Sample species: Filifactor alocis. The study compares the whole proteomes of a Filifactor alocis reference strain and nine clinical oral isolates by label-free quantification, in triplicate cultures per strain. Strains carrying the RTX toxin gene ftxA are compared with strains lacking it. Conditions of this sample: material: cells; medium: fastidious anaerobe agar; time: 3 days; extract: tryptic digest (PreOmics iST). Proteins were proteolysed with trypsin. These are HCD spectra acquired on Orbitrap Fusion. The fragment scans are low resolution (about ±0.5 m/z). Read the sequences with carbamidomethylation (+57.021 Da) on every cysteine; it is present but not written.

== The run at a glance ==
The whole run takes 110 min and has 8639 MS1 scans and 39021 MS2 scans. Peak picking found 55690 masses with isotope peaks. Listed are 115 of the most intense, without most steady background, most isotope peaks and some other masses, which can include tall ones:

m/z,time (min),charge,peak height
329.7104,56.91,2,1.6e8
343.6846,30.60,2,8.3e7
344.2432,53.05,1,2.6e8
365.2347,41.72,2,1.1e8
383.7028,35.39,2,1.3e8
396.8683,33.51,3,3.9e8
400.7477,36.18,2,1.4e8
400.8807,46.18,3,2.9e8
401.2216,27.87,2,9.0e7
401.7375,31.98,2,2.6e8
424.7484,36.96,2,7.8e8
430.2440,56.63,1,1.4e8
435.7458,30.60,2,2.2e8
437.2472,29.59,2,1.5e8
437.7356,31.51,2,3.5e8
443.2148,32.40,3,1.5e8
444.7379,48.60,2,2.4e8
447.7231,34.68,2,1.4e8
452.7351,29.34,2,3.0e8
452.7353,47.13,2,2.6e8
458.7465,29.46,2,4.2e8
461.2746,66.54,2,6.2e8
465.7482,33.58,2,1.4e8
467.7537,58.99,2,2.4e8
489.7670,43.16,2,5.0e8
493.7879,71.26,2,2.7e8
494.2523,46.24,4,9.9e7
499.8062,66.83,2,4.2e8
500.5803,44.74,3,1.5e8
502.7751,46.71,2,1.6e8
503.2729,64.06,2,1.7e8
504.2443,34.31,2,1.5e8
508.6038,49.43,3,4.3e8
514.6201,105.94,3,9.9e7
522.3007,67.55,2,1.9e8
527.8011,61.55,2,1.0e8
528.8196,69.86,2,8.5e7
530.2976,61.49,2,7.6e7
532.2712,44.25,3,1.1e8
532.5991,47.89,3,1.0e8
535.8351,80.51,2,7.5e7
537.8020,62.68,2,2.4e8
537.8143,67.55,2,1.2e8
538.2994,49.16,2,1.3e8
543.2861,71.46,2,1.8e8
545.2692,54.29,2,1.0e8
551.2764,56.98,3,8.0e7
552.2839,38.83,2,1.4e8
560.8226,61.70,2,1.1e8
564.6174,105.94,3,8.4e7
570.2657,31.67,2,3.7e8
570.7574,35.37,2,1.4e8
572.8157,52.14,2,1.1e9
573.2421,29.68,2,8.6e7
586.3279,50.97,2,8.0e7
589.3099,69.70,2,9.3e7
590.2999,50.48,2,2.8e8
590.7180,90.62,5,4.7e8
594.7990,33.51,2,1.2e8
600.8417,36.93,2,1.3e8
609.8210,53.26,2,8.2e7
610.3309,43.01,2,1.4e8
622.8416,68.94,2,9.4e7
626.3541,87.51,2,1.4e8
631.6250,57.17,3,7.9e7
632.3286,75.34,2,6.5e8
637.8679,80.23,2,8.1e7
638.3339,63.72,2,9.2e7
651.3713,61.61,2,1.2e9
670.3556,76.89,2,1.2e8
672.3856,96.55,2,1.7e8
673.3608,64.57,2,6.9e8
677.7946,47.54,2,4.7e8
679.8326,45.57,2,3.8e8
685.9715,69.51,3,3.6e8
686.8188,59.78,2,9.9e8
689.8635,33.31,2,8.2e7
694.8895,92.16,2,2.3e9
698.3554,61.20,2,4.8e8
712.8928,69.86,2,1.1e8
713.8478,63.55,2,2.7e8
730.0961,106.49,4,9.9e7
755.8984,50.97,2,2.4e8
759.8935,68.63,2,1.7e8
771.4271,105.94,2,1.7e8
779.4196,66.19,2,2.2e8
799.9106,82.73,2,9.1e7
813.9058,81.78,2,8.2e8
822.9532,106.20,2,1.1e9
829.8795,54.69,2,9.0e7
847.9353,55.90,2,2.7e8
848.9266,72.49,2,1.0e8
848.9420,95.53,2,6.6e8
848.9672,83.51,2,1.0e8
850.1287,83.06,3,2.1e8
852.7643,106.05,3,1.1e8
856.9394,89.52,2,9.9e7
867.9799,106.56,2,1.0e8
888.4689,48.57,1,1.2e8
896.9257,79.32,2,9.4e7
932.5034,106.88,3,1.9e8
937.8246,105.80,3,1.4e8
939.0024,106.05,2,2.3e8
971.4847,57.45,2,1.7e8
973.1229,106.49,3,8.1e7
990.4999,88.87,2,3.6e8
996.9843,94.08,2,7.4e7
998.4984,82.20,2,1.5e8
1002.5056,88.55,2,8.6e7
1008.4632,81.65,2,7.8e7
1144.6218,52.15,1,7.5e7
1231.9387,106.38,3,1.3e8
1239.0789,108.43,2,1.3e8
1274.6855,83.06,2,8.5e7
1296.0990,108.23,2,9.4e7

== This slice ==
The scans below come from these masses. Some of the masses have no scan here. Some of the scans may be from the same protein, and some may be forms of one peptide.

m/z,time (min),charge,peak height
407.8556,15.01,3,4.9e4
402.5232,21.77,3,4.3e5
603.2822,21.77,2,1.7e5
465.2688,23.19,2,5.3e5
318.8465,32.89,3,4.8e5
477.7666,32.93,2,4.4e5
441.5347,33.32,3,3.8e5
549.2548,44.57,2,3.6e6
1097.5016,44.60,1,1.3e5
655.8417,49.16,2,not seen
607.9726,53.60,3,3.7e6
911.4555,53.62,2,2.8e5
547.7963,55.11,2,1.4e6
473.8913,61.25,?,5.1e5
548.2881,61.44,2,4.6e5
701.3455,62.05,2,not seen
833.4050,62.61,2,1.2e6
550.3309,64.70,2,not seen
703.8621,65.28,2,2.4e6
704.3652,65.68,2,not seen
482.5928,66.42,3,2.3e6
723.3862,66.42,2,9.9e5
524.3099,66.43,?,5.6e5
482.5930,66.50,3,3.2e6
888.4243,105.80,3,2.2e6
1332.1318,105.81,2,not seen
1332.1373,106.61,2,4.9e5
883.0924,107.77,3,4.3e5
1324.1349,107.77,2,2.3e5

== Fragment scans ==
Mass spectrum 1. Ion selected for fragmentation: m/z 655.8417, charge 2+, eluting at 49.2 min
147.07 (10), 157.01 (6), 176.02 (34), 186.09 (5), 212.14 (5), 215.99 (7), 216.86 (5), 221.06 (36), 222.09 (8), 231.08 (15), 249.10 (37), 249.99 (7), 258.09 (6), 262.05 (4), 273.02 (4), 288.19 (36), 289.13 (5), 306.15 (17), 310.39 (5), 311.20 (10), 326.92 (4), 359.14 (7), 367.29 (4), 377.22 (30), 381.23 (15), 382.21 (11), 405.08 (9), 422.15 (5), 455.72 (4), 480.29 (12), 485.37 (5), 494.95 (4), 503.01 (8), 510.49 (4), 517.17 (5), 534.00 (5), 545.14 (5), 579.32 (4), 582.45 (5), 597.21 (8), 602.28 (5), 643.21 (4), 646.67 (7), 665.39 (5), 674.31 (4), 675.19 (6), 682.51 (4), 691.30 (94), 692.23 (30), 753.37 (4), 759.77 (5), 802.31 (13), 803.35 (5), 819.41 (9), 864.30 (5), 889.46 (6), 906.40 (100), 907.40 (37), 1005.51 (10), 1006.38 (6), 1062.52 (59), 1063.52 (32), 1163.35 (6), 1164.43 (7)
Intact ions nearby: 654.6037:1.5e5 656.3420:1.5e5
Top hit: FTGVSQPNVAYK
Assignment confidence: almost certain
Peaks accounted for:
- y_1, 147.07
- a_2, 221.06
- b_2-H2O, 231.08
- b_2, 249.10
- b_3-H2O, 288.19
- b_3, 306.15
- a_4, 377.22
- y_3, 381.23
- b_4, 405.08
- y_4, 480.29
- y_11^2, 582.45
- b_6-H2O, 602.28
- y_6-NH3, 674.31
- y_6, 691.30
- y_6 iso1, 692.23
- y_7-NH3, 802.31
- y_7, 819.41
- y_8-NH3, 889.46
- y_8, 906.40
- y_8 iso1, 907.40
- y_9, 1005.51
- y_9 iso1, 1006.38
- y_10, 1062.52
- y_10 iso1, 1063.52
- b_11, 1164.43

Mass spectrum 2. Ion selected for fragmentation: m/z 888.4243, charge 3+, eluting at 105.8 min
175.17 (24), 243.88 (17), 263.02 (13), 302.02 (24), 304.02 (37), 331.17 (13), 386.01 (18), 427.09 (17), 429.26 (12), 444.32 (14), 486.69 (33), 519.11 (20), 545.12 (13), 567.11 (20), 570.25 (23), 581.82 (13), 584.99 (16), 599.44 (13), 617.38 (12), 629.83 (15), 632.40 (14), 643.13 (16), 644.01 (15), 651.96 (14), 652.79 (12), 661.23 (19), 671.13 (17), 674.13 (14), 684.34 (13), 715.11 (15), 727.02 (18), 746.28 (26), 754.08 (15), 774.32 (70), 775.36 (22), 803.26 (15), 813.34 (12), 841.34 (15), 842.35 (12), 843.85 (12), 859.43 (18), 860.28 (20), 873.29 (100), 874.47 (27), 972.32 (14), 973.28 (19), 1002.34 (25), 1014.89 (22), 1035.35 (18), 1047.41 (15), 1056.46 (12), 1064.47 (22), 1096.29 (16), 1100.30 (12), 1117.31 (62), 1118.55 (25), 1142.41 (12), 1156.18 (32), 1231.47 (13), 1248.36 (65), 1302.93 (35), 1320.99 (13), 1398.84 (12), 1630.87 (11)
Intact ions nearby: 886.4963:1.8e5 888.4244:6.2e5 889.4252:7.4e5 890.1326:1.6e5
Top hit: LEEM[Oxidation]LNIISNELMDEVNDQLER
Assignment confidence: almost certain
Peaks accounted for:
- y_1, 175.17
- y_2, 304.02
- b_8^2, 486.69
- b_4, 519.11
- y_4, 545.12
- b_11^2, 651.96
- b_6, 746.28
- y_6, 774.32
- y_6 iso1, 775.36
- y_13^2, 803.26
- b_7-H2O, 841.34
- b_7, 859.43
- y_7, 873.29
- y_7 iso1, 874.47
- b_8, 972.32
- y_8, 1002.34
- y_9-NH3, 1100.30
- y_9, 1117.31
- y_10-NH3, 1231.47
- y_10, 1248.36

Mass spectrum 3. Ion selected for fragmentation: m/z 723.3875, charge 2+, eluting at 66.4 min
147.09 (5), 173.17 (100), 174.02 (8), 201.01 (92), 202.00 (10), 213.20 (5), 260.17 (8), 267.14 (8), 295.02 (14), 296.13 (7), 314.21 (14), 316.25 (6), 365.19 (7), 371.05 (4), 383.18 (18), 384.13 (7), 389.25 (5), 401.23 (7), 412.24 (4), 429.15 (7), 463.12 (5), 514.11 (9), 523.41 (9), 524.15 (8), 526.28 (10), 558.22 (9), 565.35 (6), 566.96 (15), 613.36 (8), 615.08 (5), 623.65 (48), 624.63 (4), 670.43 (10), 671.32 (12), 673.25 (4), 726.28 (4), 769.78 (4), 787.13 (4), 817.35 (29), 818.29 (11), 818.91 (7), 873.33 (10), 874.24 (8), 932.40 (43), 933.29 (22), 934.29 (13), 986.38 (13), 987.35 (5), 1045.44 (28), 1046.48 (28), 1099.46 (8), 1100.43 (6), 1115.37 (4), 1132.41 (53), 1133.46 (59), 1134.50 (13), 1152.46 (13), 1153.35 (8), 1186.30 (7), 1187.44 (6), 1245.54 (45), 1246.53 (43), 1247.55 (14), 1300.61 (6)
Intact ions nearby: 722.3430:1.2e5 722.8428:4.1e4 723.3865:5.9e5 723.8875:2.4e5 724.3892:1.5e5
Top hit: TVLSLDFGSHEIK
Assignment confidence: almost certain
Peaks accounted for:
- y_1, 147.09
- a_2, 173.17
- b_2, 201.01
- y_2, 260.17
- b_3, 314.21
- b_4-H2O, 383.18
- y_3, 389.25
- b_4, 401.23
- b_5 or y_9-H2O^2, 514.11
- y_9^2, 523.41
- y_4, 526.28
- y_10^2, 566.96
- y_5, 613.36
- y_11^2, 623.65
- y_6, 670.43
- y_7, 817.35
- y_7 iso1, 818.29
- y_8, 932.40
- y_8 iso1, 933.29
- y_9, 1045.44
- y_10-NH3, 1115.37
- y_10, 1132.41
- y_11, 1245.54
- y_11 iso1, 1246.53

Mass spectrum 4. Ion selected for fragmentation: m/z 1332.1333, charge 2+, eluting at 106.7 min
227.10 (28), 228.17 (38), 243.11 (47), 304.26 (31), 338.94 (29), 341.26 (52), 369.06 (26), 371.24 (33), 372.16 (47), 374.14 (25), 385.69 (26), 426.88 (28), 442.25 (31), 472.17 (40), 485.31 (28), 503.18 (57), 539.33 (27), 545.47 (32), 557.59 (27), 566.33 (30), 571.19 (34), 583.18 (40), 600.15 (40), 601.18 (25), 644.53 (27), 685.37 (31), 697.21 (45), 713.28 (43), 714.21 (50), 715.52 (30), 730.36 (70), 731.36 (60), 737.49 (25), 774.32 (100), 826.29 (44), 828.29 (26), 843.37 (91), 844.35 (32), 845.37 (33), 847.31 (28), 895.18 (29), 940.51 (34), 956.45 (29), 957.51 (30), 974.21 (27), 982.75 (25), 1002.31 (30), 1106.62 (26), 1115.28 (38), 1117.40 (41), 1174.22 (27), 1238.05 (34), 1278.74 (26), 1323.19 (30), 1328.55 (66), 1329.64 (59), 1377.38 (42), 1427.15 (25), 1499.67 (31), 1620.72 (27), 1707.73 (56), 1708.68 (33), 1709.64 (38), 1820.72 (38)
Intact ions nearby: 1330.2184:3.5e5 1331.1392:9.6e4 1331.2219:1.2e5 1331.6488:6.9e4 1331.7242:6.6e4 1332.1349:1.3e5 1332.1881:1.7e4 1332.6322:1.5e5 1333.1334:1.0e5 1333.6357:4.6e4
The same neutral mass as scan 2, at another charge. A modification may sit on another residue here, which would move the fragments between the two sites. Recurring here: scan 2's y_2, y_6, y_8 and y_9.
Top hit: LEEMLNIISNELM[Oxidation]DEVNDQLER
Assignment confidence: almost certain
Peaks accounted for:
- b_2, 243.11
- y_2, 304.26
- b_3, 372.16
- b_4-H2O, 485.31
- b_4, 503.18
- b_6-NH3, 713.28
- b_6, 730.36
- y_6, 774.32
- b_7-NH3, 826.29
- b_7, 843.37
- b_7 iso1, 844.35
- b_8, 956.45
- y_8, 1002.31
- y_9, 1117.40
- precursor-H2O^2, 1323.19
- y_13, 1620.72
- y_14, 1707.73
- y_14 iso1, 1708.68
- y_15, 1820.72

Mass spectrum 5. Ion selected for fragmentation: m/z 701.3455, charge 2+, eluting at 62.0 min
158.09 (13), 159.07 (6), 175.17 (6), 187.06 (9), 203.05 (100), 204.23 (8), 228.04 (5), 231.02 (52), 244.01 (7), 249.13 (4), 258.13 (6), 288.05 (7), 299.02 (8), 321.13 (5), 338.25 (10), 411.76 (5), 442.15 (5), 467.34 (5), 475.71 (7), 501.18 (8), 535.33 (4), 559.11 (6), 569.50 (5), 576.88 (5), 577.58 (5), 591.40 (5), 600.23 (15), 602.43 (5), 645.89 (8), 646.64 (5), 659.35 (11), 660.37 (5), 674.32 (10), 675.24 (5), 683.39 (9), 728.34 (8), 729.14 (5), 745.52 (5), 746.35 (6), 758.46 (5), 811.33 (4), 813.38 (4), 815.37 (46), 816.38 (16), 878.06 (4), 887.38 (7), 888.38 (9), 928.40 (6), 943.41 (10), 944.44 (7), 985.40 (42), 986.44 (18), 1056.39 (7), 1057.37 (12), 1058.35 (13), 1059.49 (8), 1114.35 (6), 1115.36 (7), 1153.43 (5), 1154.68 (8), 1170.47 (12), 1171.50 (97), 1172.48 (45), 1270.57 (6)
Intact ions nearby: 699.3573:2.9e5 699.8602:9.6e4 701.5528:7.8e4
Top hit: MVGEGLSQVYYR
Assignment confidence: almost certain
Peaks accounted for:
- y_1-NH3, 158.09
- y_1, 175.17
- a_2, 203.05
- b_2, 231.02
- b_3, 288.05
- y_2-NH3, 321.13
- y_2, 338.25
- y_3, 501.18
- y_4, 600.23
- b_7, 674.32
- b_7 iso1, 675.24
- y_5, 728.34
- y_5 iso1, 729.14
- y_6, 815.37
- y_6 iso1, 816.38
- y_7, 928.40
- y_8, 985.40
- y_8 iso1, 986.44
- y_10-H2O, 1153.43
- y_10, 1171.50
- y_10 iso1, 1172.48
- y_11, 1270.57

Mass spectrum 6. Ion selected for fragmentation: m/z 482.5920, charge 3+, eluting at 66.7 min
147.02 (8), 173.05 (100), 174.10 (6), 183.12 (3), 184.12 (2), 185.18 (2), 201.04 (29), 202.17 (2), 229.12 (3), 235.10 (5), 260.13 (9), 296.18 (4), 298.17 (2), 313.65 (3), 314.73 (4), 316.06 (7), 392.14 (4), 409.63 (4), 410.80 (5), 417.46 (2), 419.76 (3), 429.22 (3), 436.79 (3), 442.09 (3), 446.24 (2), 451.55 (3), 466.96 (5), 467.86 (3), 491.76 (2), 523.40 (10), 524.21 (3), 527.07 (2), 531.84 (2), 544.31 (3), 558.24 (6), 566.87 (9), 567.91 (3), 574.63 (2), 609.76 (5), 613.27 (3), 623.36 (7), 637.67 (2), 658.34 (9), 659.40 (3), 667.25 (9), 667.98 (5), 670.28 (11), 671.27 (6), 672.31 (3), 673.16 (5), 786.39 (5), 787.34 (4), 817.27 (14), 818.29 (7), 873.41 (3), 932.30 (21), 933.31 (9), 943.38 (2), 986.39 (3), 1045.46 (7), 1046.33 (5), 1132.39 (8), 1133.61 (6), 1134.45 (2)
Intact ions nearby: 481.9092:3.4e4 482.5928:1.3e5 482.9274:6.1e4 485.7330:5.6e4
The same neutral mass as scan 3, at another charge and at about the same time. Recurring here: that scan's y_6, y_7, y_8, y_9, y_9^2, y_10, y_10^2 and y_11^2.
Top hit: TVLSLDFGSHEIK
Assignment confidence: almost certain
Peaks accounted for:
- y_1, 147.02
- a_2, 173.05
- b_2-H2O, 183.12
- b_2, 201.04
- y_2, 260.13
- b_3-H2O, 296.18
- y_9^2, 523.40
- y_10^2, 566.87
- y_5, 613.27
- y_11^2, 623.36
- y_6, 670.28
- y_6 iso1, 671.27
- y_7, 817.27
- y_7 iso1, 818.29
- y_8, 932.30
- y_8 iso1, 933.31
- y_9, 1045.46
- y_9 iso1, 1046.33
- y_10, 1132.39

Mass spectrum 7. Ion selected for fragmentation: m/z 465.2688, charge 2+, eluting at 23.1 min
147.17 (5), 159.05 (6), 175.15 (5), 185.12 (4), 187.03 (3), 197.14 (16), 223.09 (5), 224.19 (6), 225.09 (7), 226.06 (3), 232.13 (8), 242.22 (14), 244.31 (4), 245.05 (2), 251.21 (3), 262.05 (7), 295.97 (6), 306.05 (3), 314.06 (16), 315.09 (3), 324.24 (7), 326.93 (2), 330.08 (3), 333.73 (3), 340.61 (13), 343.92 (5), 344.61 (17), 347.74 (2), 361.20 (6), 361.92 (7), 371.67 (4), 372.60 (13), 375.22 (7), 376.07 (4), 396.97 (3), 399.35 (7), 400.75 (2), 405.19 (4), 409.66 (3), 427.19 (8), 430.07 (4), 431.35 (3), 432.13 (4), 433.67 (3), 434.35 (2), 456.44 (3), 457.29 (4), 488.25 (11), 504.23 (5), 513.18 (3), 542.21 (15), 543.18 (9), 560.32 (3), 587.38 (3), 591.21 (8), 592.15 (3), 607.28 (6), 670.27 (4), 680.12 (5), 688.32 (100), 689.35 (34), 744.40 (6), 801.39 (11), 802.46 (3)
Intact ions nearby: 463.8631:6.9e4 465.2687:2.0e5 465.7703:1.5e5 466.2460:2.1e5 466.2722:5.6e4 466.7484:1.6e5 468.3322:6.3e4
Top hit: KIPSEIDK
Assignment confidence: almost certain
Peaks accounted for:
- y_1, 147.17
- b_2-H2O, 224.19
- b_2-NH3, 225.09
- b_2, 242.22
- y_2-NH3, 245.05
- y_2, 262.05
- y_6^2, 344.61
- y_3, 375.22
- y_4, 504.23
- y_5, 591.21
- y_5 iso1, 592.15
- y_6-H2O, 670.27
- y_6, 688.32
- y_6 iso1, 689.35
- y_7, 801.39
- y_7 iso1, 802.46

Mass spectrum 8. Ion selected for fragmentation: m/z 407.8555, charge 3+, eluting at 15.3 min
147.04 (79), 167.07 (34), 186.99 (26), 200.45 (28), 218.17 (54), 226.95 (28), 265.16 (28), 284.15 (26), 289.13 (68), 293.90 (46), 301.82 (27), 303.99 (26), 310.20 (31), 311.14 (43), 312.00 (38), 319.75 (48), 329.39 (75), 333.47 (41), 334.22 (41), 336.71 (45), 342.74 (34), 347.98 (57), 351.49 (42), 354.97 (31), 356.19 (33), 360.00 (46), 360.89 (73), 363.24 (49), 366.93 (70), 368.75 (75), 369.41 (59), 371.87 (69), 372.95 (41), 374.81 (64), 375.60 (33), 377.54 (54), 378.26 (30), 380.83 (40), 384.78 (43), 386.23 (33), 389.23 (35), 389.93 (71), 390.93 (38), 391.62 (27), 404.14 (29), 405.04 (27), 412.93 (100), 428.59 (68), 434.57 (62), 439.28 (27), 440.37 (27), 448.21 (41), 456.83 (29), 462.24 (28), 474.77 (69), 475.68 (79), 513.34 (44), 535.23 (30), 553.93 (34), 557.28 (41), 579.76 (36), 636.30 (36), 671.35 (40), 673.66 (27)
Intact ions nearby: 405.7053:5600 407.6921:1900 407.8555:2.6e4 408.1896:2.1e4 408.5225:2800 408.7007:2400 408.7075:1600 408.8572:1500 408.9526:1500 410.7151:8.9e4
Top hit: DGRVENM[Oxidation]DAAK
Assignment confidence: almost certain
Peaks accounted for:
- y_1, 147.04
- y_2, 218.17
- y_3, 289.13
- y_6^2, 333.47
- y_4, 404.14
- y_10^2, 553.93
- b_5, 557.28
- b_6, 671.35

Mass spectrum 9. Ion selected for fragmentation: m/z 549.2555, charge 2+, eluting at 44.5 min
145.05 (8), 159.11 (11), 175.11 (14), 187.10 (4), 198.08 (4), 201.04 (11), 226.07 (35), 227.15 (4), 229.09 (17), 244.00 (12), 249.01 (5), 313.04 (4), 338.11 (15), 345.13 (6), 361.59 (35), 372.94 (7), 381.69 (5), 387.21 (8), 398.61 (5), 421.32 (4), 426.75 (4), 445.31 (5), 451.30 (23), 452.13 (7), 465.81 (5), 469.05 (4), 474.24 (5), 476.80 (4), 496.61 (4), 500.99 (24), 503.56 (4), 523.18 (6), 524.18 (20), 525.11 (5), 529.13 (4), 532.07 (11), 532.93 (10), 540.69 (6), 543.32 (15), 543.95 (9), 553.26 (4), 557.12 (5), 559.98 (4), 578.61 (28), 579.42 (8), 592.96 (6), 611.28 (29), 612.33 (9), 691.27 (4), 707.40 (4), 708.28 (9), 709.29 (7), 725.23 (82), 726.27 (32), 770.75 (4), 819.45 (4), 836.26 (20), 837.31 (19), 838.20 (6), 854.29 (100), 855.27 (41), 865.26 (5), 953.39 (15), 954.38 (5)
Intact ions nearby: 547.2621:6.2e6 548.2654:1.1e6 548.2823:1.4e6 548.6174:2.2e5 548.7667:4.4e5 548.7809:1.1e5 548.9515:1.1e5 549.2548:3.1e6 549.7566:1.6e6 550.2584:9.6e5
Top hit: GSVENSWYR
Assignment confidence: almost certain
Peaks accounted for:
- b_2, 145.05
- imm. W, 159.11
- y_1, 175.11
- b_3-H2O, 226.07
- b_3, 244.00
- y_2, 338.11
- a_4, 345.13
- b_5-H2O, 469.05
- y_3, 524.18
- y_3 iso1, 525.11
- b_6-NH3, 557.12
- y_4, 611.28
- y_4 iso1, 612.33
- y_5-NH3, 708.28
- y_5, 725.23
- y_5 iso1, 726.27
- y_6-H2O, 836.26
- y_6, 854.29
- y_6 iso1, 855.27
- y_7, 953.39
- y_7 iso1, 954.38

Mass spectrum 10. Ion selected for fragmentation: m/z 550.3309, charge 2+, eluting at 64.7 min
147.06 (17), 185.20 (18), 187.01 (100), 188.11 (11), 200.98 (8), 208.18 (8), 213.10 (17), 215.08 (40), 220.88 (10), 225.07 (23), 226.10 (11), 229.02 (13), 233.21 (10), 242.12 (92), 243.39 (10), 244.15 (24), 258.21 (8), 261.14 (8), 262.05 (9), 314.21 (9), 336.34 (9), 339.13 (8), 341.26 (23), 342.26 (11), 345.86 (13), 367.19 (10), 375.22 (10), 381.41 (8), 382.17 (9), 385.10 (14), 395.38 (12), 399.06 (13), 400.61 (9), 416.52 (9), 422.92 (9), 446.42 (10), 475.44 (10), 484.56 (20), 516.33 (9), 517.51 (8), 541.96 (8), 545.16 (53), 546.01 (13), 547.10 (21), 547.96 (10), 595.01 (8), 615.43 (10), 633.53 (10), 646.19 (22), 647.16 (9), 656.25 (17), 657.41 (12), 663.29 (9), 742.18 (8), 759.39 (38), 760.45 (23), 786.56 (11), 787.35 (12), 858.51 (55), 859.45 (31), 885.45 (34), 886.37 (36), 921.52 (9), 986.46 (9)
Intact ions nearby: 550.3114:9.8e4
Top hit: LQVLVTAMPK
Assignment confidence: almost certain
Peaks accounted for:
- y_1, 147.06
- b_2-NH3, 225.07
- b_2, 242.12
- y_2, 244.15
- b_3, 341.26
- y_3, 375.22
- y_6, 646.19
- y_6 iso1, 647.16
- y_7, 759.39
- y_7 iso1, 760.45
- y_8, 858.51
- y_8 iso1, 859.45
- y_9, 986.46

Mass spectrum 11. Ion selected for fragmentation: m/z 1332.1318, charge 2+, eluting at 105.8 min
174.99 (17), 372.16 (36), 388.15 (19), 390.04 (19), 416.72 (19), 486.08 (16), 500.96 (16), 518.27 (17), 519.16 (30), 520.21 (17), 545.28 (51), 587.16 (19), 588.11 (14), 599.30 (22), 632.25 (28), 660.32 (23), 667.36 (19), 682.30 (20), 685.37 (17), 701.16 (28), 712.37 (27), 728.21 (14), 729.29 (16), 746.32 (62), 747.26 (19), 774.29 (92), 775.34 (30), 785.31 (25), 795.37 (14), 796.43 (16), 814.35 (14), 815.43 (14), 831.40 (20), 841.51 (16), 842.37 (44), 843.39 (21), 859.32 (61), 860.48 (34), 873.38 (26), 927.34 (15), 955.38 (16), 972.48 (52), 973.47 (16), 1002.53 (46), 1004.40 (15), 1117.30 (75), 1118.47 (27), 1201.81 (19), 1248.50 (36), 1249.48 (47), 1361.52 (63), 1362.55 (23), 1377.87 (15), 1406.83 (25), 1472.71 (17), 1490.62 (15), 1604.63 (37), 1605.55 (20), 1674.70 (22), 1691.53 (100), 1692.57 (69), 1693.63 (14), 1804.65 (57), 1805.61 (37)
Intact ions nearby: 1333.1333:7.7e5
The same neutral mass as scan 2, in a different charge state and at about the same time. Shared peaks include scan 2's b_8, y_1, y_4, y_6, y_7, y_8, y_9 and y_10.
Top hit: LEEM[Oxidation]LNIISNELMDEVNDQLER
Assignment confidence: almost certain
Peaks accounted for:
- y_1, 174.99
- b_3, 372.16
- b_4, 519.16
- y_4, 545.28
- b_5, 632.25
- y_5, 660.32
- b_6-H2O, 728.21
- b_6-NH3, 729.29
- b_6, 746.32
- b_6 iso1, 747.26
- y_6, 774.29
- y_6 iso1, 775.34
- a_7, 831.40
- b_7-NH3, 842.37
- b_7-NH3 iso1, 843.39
- b_7, 859.32
- b_7 iso1, 860.48
- y_7, 873.38
- b_8-NH3, 955.38
- b_8, 972.48
- b_8 iso1, 973.47
- y_8, 1002.53
- y_9, 1117.30
- y_9 iso1, 1118.47
- y_10, 1248.50
- y_11, 1361.52
- y_11 iso1, 1362.55
- y_12-H2O, 1472.71
- y_12, 1490.62
- y_13, 1604.63
- y_13 iso1, 1605.55
- y_14-NH3, 1674.70
- y_14, 1691.53
- y_14 iso1, 1692.57
- y_15, 1804.65
- y_15 iso1, 1805.61

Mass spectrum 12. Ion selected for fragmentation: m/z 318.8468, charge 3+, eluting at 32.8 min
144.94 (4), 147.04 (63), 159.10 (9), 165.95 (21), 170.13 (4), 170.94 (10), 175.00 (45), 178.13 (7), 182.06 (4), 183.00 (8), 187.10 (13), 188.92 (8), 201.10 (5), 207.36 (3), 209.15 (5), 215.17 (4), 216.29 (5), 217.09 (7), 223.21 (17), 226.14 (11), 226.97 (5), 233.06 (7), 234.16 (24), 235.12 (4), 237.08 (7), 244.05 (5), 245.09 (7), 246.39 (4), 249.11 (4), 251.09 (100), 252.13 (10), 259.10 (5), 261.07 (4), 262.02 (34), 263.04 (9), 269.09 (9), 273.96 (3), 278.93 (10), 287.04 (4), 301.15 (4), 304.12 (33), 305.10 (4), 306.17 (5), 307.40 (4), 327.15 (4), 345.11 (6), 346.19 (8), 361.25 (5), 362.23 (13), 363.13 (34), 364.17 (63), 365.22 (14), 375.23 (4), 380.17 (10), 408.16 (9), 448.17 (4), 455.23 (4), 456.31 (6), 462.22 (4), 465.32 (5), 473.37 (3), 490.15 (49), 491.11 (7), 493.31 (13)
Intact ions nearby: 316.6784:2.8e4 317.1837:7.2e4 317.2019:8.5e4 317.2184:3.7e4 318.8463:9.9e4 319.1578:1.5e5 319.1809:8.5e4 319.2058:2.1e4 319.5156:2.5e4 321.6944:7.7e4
Top hit: IHLEVTDK
Assignment confidence: almost certain
Peaks accounted for:
- y_1, 147.04
- b_2, 251.09
- y_2, 262.02
- y_3, 363.13
- b_3, 364.17
- b_3 iso1, 365.22
- y_4, 462.22
- b_4, 493.31

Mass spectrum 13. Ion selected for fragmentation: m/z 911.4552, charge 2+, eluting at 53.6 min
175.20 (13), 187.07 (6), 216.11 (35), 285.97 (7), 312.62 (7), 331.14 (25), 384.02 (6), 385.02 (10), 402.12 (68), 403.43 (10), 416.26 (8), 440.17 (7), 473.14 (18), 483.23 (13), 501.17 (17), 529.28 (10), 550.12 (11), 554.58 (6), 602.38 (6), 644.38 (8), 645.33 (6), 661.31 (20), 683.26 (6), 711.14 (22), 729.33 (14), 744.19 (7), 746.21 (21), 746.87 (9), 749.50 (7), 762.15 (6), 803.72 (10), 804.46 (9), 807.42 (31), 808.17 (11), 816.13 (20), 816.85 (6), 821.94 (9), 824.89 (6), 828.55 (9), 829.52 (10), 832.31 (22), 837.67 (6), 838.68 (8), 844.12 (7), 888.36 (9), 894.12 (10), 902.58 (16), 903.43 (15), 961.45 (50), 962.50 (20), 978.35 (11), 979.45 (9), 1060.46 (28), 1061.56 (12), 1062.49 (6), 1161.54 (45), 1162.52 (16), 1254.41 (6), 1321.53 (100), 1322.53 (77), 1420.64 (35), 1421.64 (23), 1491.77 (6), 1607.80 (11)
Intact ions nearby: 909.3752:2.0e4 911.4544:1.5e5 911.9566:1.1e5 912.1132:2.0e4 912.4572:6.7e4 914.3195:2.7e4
Top hit: NTDAVCTVESTDIIKR
Assignment confidence: almost certain
Peaks accounted for:
- y_1, 175.20
- b_2, 216.11
- y_2-NH3, 285.97
- b_3, 331.14
- b_4-H2O, 384.02
- b_4-NH3, 385.02
- b_4, 402.12
- y_3, 416.26
- a_5, 473.14
- b_5-H2O, 483.23
- b_5, 501.17
- y_4, 529.28
- y_5, 644.38
- b_6 or y_11^2, 661.31
- y_12^2, 711.14
- b_7-H2O, 744.19
- y_13^2, 746.21
- b_7, 762.15
- y_14^2, 803.72
- y_7, 832.31
- b_8-NH3, 844.12
- precursor-H2O^2, 902.58
- y_8, 961.45
- y_8 iso1, 962.50
- y_9, 1060.46
- y_9 iso1, 1061.56
- y_10, 1161.54
- y_10 iso1, 1162.52
- y_11, 1321.53
- y_11 iso1, 1322.53
- y_12, 1420.64
- y_12 iso1, 1421.64
- y_13, 1491.77

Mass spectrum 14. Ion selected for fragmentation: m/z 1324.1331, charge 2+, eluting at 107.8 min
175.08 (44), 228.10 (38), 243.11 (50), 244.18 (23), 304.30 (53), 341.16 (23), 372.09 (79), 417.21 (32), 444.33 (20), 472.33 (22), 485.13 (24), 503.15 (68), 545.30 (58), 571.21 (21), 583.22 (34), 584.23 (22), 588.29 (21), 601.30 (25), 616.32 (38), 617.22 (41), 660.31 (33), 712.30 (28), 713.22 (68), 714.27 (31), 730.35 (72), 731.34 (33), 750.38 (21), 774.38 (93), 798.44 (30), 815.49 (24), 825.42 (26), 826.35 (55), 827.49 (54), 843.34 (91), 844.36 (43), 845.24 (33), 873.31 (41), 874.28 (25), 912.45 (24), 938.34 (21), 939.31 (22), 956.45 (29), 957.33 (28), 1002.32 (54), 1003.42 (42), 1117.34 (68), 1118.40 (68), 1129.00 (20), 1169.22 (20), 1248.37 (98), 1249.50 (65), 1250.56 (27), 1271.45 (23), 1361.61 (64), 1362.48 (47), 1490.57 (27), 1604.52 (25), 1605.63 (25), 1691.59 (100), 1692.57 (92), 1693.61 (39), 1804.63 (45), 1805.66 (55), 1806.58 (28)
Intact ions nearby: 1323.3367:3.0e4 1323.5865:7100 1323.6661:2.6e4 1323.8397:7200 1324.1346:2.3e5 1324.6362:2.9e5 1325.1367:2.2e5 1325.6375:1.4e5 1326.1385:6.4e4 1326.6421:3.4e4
Relative to scan 11, this peptide measures about 16.00 Da lighter. Shared peaks include that scan's y_8, y_9, y_10, y_11, y_12, y_13, y_14 and y_15. Shifted by that mass: scan 11's b_4 to 503.15, b_5 to 616.32, b_6 to 730.35, b_7 to 843.34, b_8 to 956.45.
Top hit: LEEMLNIISNELMDEVNDQLER
Assignment confidence: almost certain
Peaks accounted for:
- y_1, 175.08
- b_2, 243.11
- y_2, 304.30
- b_3, 372.09
- y_3, 417.21
- b_4-H2O, 485.13
- b_4, 503.15
- y_4, 545.30
- a_5, 588.29
- b_5, 616.32
- y_5, 660.31
- b_6-H2O, 712.30
- b_6-NH3, 713.22
- b_6-NH3 iso1, 714.27
- b_6, 730.35
- b_6 iso1, 731.34
- y_6, 774.38
- a_7, 815.49
- b_7-H2O, 825.42
- b_7-NH3, 826.35
- b_7, 843.34
- b_7 iso1, 844.36
- y_7, 873.31
- y_7 iso1, 874.28
- b_8-H2O, 938.34
- b_8-NH3, 939.31
- b_8, 956.45
- y_8, 1002.32
- y_8 iso1, 1003.42
- y_9, 1117.34
- y_10, 1248.37
- y_10 iso1, 1249.50
- y_11, 1361.61
- y_11 iso1, 1362.48
- y_12, 1490.57
- y_13, 1604.52
- y_13 iso1, 1605.63
- y_14, 1691.59
- y_14 iso1, 1692.57
- y_15, 1804.63
- y_15 iso1, 1805.66

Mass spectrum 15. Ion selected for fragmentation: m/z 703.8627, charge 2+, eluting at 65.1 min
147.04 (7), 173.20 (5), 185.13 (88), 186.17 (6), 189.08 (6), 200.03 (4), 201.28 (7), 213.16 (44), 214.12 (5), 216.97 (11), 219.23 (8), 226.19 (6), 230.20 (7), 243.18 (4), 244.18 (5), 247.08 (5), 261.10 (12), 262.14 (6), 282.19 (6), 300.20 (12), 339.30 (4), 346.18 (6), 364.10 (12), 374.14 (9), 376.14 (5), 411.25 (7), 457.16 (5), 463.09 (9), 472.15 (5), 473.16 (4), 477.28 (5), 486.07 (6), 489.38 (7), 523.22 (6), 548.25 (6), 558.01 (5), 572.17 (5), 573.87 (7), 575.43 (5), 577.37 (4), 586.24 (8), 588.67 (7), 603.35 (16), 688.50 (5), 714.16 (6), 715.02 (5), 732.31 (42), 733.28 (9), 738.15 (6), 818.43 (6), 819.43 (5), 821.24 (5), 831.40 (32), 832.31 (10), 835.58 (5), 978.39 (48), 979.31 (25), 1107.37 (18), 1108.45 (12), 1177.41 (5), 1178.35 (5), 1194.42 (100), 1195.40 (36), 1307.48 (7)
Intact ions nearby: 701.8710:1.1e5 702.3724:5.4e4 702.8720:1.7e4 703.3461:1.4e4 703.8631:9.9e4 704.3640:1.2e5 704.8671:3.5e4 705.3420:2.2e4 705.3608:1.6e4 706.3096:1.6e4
Top hit: VLSEFVENDLNK
Assignment confidence: almost certain
Peaks accounted for:
- y_1, 147.04
- a_2, 185.13
- b_2, 213.16
- y_2-H2O, 243.18
- y_2-NH3, 244.18
- y_2, 261.10
- b_3-H2O, 282.19
- b_3, 300.20
- y_3, 374.14
- b_4-H2O, 411.25
- y_4-NH3, 472.15
- y_4, 489.38
- a_5, 548.25
- y_5-NH3, 586.24
- y_5, 603.35
- y_6-H2O, 714.16
- y_6, 732.31
- y_6 iso1, 733.28
- y_7, 831.40
- y_7 iso1, 832.31
- y_8, 978.39
- y_8 iso1, 979.31
- y_9, 1107.37
- y_9 iso1, 1108.45
- y_10-NH3, 1177.41
- y_10, 1194.42
- y_10 iso1, 1195.40
- y_11, 1307.48

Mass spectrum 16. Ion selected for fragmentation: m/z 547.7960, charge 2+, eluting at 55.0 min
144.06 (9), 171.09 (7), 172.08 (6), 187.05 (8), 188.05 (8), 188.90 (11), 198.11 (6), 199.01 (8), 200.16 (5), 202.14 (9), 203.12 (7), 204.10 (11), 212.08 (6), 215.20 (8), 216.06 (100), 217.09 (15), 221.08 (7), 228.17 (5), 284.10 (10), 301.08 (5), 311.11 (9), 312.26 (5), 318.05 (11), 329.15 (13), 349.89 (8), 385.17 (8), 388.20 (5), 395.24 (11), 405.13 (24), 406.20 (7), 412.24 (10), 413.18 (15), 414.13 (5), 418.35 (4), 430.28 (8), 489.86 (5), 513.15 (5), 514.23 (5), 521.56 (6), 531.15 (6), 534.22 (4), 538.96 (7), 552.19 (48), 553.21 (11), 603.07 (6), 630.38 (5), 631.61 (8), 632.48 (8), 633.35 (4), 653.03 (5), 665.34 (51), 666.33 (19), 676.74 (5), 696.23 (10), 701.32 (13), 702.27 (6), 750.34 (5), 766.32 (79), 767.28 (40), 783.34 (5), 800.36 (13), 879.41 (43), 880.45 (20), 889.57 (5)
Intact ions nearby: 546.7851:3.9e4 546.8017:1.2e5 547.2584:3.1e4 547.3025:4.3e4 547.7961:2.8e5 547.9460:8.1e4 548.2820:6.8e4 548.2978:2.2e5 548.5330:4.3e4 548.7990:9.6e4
Top hit: TNITLFSNGK
Assignment confidence: almost certain
Peaks accounted for:
- y_2-NH3, 187.05
- a_2, 188.05
- b_2-H2O, 198.11
- b_2-NH3, 199.01
- y_2, 204.10
- b_2, 216.06
- b_3-H2O, 311.11
- y_3, 318.05
- b_3, 329.15
- y_4-NH3, 388.20
- y_4, 405.13
- y_4 iso1, 406.20
- b_4-H2O, 412.24
- b_4-NH3, 413.18
- b_4-NH3 iso1, 414.13
- b_4, 430.28
- y_5-H2O, 534.22
- y_5, 552.19
- y_5 iso1, 553.21
- y_6, 665.34
- y_6 iso1, 666.33
- y_7, 766.32
- y_7 iso1, 767.28
- y_8, 879.41
- y_8 iso1, 880.45

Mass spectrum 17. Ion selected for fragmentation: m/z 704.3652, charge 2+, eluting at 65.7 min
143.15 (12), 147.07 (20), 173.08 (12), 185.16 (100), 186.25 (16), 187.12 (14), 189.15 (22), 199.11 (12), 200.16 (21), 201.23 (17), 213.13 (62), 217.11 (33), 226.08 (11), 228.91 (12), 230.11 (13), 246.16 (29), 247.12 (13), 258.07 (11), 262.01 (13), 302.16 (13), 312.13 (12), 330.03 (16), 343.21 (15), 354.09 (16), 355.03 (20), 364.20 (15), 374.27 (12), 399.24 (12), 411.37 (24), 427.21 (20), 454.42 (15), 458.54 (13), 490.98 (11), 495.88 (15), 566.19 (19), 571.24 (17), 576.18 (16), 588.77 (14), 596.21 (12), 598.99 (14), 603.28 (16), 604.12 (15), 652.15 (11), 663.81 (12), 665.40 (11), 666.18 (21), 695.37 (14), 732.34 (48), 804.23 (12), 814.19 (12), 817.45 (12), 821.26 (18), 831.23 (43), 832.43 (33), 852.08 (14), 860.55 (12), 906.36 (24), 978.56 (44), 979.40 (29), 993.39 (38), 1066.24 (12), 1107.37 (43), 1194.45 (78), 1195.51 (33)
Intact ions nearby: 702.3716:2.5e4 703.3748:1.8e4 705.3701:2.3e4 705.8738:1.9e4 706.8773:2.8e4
Top hit: VLSEFVENDLNK isolated at M+1
Assignment confidence: almost certain
Peaks accounted for:
- y_1, 147.07
- a_2, 185.16
- b_2, 213.13
- y_3, 374.27
- b_5, 576.18
- y_5, 603.28
- y_6, 732.34
- b_7, 804.23
- y_7, 831.23
- y_8, 978.56
- y_8 iso1, 979.40
- y_9, 1107.37
- y_10, 1194.45
- y_10 iso1, 1195.51

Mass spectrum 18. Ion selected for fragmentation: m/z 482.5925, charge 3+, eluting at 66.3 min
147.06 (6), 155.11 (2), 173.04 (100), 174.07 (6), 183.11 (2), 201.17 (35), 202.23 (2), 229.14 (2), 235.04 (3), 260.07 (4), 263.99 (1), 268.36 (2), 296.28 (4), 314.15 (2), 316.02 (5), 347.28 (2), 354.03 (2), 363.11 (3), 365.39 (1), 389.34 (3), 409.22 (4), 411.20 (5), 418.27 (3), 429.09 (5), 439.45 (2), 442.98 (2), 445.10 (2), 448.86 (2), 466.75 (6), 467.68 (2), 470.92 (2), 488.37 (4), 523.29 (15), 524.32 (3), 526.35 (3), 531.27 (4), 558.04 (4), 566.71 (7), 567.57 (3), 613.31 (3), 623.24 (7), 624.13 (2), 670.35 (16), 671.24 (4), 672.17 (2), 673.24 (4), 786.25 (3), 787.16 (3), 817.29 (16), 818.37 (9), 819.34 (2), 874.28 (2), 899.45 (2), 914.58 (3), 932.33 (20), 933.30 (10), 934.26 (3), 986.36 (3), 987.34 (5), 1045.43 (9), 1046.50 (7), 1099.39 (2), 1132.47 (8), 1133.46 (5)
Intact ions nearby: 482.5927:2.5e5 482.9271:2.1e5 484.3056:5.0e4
Same precursor as scan 6 and at about the same time. Shared peaks include that scan's y_6, y_7, y_8, y_9, y_9^2, y_10, y_10^2 and y_11^2.
Top hit: TVLSLDFGSHEIK
Assignment confidence: almost certain
Peaks accounted for:
- y_1, 147.06
- a_2, 173.04
- b_2 or b_4^2, 201.17
- y_2, 260.07
- b_3, 314.15
- y_7^2, 409.22
- y_8^2, 466.75
- y_9^2, 523.29
- y_4, 526.35
- y_10^2, 566.71
- y_5, 613.31
- y_11^2, 623.24
- y_6, 670.35
- y_6 iso1, 671.24
- y_7, 817.29
- y_7 iso1, 818.37
- y_8, 932.33
- y_8 iso1, 933.30
- y_9, 1045.43
- y_9 iso1, 1046.50
- y_10, 1132.47
- y_10 iso1, 1133.46

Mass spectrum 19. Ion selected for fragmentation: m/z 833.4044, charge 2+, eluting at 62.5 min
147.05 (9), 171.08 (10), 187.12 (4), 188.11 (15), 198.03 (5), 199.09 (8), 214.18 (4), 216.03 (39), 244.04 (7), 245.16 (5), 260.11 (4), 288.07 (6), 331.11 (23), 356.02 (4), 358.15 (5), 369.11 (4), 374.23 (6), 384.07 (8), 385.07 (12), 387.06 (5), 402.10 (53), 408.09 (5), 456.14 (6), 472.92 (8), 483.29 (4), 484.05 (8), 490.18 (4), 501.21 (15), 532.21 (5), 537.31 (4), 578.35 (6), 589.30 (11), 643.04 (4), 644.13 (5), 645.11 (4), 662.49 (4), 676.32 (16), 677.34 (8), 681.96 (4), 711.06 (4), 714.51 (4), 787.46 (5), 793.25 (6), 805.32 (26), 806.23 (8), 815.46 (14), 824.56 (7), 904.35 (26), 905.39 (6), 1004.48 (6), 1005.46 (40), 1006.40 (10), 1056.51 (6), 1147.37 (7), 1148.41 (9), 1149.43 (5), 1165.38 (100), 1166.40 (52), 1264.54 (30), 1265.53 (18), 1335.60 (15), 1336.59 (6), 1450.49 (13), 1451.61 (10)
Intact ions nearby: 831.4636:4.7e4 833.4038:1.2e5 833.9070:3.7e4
Relative to scan 13, the neutral mass is about 156.10 Da lighter. Shared peaks include scan 13's b_2, b_3, b_4 and b_5. Shifted by that mass: that scan's y_3 to 260.11 (y_2 here), y_7 to 676.32 (y_6 here), y_8 to 805.32 (y_7 here), y_9 to 904.35 (y_8 here), y_10 to 1005.46 (y_9 here).
Top hit: NTDAVCTVESTDIIK
Assignment confidence: almost certain
Peaks accounted for:
- y_1, 147.05
- a_2, 188.11
- b_2-H2O, 198.03
- b_2-NH3, 199.09
- b_2, 216.03
- y_2, 260.11
- b_3, 331.11
- a_4, 374.23
- b_4-H2O, 384.07
- b_4-NH3, 385.07
- b_4, 402.10
- b_5-H2O, 483.29
- b_5-NH3, 484.05
- b_5, 501.21
- y_5, 589.30
- b_6-H2O, 643.04
- b_6-NH3, 644.13
- y_6, 676.32
- y_6 iso1, 677.34
- y_7-H2O, 787.46
- y_7, 805.32
- y_7 iso1, 806.23
- precursor-H2O^2, 824.56
- y_8, 904.35
- y_8 iso1, 905.39
- y_9, 1005.46
- y_9 iso1, 1006.40
- y_10-NH3, 1148.41
- y_10-NH3 iso1, 1149.43
- y_10, 1165.38
- y_10 iso1, 1166.40
- y_11, 1264.54
- y_11 iso1, 1265.53
- y_12, 1335.60
- y_12 iso1, 1336.59
- y_13, 1450.49
- y_13 iso1, 1451.61

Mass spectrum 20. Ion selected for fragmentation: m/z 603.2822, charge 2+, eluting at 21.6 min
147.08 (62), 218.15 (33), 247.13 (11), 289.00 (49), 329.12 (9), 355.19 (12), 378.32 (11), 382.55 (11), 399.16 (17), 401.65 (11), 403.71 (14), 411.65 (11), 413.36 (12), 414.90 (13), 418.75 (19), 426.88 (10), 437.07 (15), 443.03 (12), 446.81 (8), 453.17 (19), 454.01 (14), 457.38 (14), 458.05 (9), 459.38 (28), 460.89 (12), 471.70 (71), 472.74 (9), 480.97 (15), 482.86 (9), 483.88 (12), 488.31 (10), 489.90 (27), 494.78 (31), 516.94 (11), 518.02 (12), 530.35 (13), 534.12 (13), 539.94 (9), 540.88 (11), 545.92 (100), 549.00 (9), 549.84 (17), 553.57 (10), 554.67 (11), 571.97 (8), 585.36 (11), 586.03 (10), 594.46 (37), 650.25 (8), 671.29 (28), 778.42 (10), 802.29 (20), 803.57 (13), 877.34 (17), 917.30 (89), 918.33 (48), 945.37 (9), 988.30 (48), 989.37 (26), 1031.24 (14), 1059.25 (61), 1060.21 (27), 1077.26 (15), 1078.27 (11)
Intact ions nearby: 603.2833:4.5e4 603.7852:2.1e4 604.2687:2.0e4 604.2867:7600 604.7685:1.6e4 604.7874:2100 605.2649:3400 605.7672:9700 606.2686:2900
Against scan 8, this peptide measures about 15.99 Da lighter. Shared peaks include that scan's b_6, y_1, y_2 and y_3. Moved by the same mass, divided by the ion's charge: that scan's y_10^2 to 545.92.
Top hit: DGRVENMDAAK
Assignment confidence: almost certain
Peaks accounted for:
- y_1, 147.08
- y_2, 218.15
- y_3, 289.00
- b_3, 329.12
- b_9^2, 494.78
- y_10^2, 545.92
- precursor-H2O^2, 594.46
- b_6, 671.29
- y_7, 778.42
- b_7, 802.29
- y_8, 877.34
- b_8, 917.30
- b_8 iso1, 918.33
- b_9, 988.30
- b_9 iso1, 989.37
- b_10, 1059.25
- b_10 iso1, 1060.21

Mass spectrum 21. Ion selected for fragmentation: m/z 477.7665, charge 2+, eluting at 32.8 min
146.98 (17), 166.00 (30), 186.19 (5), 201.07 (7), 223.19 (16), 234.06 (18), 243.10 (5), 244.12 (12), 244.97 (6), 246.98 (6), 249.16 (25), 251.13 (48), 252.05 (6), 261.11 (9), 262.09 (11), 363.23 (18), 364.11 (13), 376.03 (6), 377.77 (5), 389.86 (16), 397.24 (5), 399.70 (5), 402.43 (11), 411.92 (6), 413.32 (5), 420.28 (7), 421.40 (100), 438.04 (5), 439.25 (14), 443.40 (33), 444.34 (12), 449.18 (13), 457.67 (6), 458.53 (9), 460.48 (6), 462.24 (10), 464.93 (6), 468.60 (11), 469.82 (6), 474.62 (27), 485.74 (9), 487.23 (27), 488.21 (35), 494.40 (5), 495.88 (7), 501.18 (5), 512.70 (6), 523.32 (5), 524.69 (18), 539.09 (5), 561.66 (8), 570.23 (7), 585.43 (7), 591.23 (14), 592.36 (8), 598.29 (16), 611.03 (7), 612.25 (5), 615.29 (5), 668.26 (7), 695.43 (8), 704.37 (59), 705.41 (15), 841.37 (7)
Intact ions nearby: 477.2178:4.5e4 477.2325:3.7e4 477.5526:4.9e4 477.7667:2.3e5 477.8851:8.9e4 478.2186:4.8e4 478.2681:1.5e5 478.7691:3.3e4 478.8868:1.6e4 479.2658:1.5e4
Same neutral mass as scan 12, at another charge and at about the same time. Recurring here: scan 12's b_2, y_1, y_2, y_3 and y_4.
Top hit: IHLEVTDK
Assignment confidence: almost certain
Peaks accounted for:
- y_1, 146.98
- a_2, 223.19
- y_2-H2O, 244.12
- b_2, 251.13
- y_2, 262.09
- y_3, 363.23
- y_7^2, 421.40
- y_4, 462.24
- precursor-H2O^2, 468.60
- y_5, 591.23
- y_6, 704.37
- y_6 iso1, 705.41
- y_7, 841.37

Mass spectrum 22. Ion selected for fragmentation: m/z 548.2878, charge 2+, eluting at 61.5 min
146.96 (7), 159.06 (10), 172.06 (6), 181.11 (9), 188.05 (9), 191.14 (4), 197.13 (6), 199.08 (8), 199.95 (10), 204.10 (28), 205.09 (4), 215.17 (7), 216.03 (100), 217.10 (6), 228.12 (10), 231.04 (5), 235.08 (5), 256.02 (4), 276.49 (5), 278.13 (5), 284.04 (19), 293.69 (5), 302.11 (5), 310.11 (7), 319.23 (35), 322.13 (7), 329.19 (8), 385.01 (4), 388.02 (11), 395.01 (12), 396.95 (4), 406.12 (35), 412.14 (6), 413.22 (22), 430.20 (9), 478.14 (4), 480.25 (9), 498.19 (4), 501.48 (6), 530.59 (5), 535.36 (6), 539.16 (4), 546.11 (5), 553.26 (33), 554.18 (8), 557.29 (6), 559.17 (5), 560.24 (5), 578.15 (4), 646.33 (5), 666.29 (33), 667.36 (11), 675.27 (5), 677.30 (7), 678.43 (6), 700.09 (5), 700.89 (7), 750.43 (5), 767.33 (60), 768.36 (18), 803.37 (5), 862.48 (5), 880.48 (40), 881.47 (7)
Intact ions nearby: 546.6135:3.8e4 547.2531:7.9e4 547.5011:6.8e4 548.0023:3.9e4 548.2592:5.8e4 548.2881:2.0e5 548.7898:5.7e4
Against scan 16, this peptide measures about 0.98 Da heavier. The peaks in common include that scan's b_2, b_3, b_4 and y_2.
Top hit: TNITLFSN[Deamidated]GK
Assignment confidence: highly likely
Peaks accounted for:
- a_2, 188.05
- b_2-NH3, 199.08
- y_2, 204.10
- b_2, 216.03
- y_3-NH3, 302.11
- y_3, 319.23
- b_3, 329.19
- y_4, 406.12
- b_4-H2O, 412.14
- b_4-NH3, 413.22
- b_4, 430.20
- y_5, 553.26
- y_5 iso1, 554.18
- y_6, 666.29
- y_6 iso1, 667.36
- y_7-NH3, 750.43
- y_7, 767.33
- y_7 iso1, 768.36
- y_8-H2O, 862.48
- y_8, 880.48
- y_8 iso1, 881.47

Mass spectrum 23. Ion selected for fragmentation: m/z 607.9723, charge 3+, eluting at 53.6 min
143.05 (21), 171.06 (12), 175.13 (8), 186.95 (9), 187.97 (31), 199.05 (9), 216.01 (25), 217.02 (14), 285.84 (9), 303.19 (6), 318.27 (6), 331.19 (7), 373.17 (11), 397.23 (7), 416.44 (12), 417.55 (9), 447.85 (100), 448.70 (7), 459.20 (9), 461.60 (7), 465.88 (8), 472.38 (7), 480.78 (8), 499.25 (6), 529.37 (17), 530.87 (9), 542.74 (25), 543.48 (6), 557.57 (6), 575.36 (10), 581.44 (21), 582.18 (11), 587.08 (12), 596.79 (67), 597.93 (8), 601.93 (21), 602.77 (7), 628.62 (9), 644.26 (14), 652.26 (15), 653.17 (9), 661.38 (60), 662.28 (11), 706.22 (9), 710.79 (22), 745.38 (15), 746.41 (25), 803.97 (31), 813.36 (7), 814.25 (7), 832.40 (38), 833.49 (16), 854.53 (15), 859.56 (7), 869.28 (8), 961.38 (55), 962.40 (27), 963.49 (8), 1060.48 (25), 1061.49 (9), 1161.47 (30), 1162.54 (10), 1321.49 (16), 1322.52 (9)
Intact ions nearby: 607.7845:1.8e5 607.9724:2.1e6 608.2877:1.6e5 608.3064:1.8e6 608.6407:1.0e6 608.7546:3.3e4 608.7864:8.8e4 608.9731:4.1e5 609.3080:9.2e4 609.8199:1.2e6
The same neutral mass as scan 13, in a different charge state and at about the same time. Recurring here: that scan's y_7, y_8, y_9, y_10, y_11, y_12^2, y_13^2 and y_14^2.
Top hit: NTDAVCTVESTDIIKR
Assignment confidence: almost certain
Peaks accounted for:
- y_1, 175.13
- a_2, 187.97
- b_2-NH3, 199.05
- b_2, 216.01
- y_2, 303.19
- y_6^2, 373.17
- y_8-H2O^2, 472.38
- y_4, 529.37
- y_9^2, 530.87
- y_10^2, 581.44
- precursor-H2O^3, 601.93
- y_5, 644.26
- y_11-H2O^2, 652.26
- y_11^2, 661.38
- y_12^2, 710.79
- y_6, 745.38
- y_13^2, 746.41
- y_14^2, 803.97
- y_7, 832.40
- y_7 iso1, 833.49
- y_15^2, 854.53
- y_8, 961.38
- y_8 iso1, 962.40
- y_9, 1060.48
- y_9 iso1, 1061.49
- y_10, 1161.47
- y_10 iso1, 1162.54
- y_11, 1321.49
- y_11 iso1, 1322.52

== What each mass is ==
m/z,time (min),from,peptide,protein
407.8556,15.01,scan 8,DGRVENM[Oxidation]DAAK,Type IV pilus assembly protein PilM (D6GS60)
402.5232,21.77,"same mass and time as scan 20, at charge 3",DGRVENMDAAK,Type IV pilus assembly protein PilM (D6GS60)
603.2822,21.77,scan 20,DGRVENMDAAK,Type IV pilus assembly protein PilM (D6GS60)
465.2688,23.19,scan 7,KIPSEIDK,"Transcriptional regulator, MarR family (D6GSY6)"
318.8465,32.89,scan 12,IHLEVTDK,"Transcriptional regulator, MarR family (D6GSY6)"
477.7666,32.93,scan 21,IHLEVTDK,"Transcriptional regulator, MarR family (D6GSY6)"
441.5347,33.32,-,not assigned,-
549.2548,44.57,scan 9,GSVENSWYR,Type IV pilus assembly protein PilM (D6GS60)
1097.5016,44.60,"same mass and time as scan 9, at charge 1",GSVENSWYR,Type IV pilus assembly protein PilM (D6GS60)
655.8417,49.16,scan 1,FTGVSQPNVAYK,"Transcriptional regulator, MarR family (D6GSY6)"
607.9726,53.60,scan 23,NTDAVCTVESTDIIKR,Type IV pilus assembly protein PilM (D6GS60)
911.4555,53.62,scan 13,NTDAVCTVESTDIIKR,Type IV pilus assembly protein PilM (D6GS60)
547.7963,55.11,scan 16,TNITLFSNGK,Type IV pilus assembly protein PilM (D6GS60)
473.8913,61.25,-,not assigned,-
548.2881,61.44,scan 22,TNITLFSN[Deamidated]GK,Type IV pilus assembly protein PilM (D6GS60)
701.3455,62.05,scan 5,MVGEGLSQVYYR,"Transcriptional regulator, MarR family (D6GSY6)"
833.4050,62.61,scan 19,NTDAVCTVESTDIIK,Type IV pilus assembly protein PilM (D6GS60)
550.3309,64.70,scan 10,LQVLVTAMPK,Type IV pilus assembly protein PilM (D6GS60)
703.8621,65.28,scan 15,VLSEFVENDLNK,Type IV pilus assembly protein PilM (D6GS60)
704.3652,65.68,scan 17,VLSEFVENDLNK isolated at M+1,Type IV pilus assembly protein PilM (D6GS60)
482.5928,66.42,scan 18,TVLSLDFGSHEIK,Type IV pilus assembly protein PilM (D6GS60)
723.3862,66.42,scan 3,TVLSLDFGSHEIK,Type IV pilus assembly protein PilM (D6GS60)
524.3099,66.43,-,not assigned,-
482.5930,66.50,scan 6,TVLSLDFGSHEIK,Type IV pilus assembly protein PilM (D6GS60)
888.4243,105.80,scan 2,LEEM[Oxidation]LNIISNELMDEVNDQLER,"Transcriptional regulator, MarR family (D6GSY6)"
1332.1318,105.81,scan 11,LEEM[Oxidation]LNIISNELMDEVNDQLER,"Transcriptional regulator, MarR family (D6GSY6)"
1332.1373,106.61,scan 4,LEEMLNIISNELM[Oxidation]DEVNDQLER,"Transcriptional regulator, MarR family (D6GSY6)"
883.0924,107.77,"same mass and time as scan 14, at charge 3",LEEMLNIISNELMDEVNDQLER,"Transcriptional regulator, MarR family (D6GSY6)"
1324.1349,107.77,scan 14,LEEMLNIISNELMDEVNDQLER,"Transcriptional regulator, MarR family (D6GSY6)"

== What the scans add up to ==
- Scans 1, 2, 4, 5, 7, 11, 12, 14 and 21: 5 peptides of Transcriptional regulator, MarR family (HMPREF0389_01223, D6GSY6). These scans cover residues 18-29, 74-85, 97-104, 107-114 and 145-166 of its 174 residues.
- Scans 3, 6, 8, 9, 10, 13, 15, 16, 17, 18, 19, 20, 22 and 23: 8 peptides of Type IV pilus assembly protein PilM (HMPREF0389_00416, D6GS60). These scans cover residues 44-56, 75-94, 108-123, 160-181 and 240-249 of its 466 residues.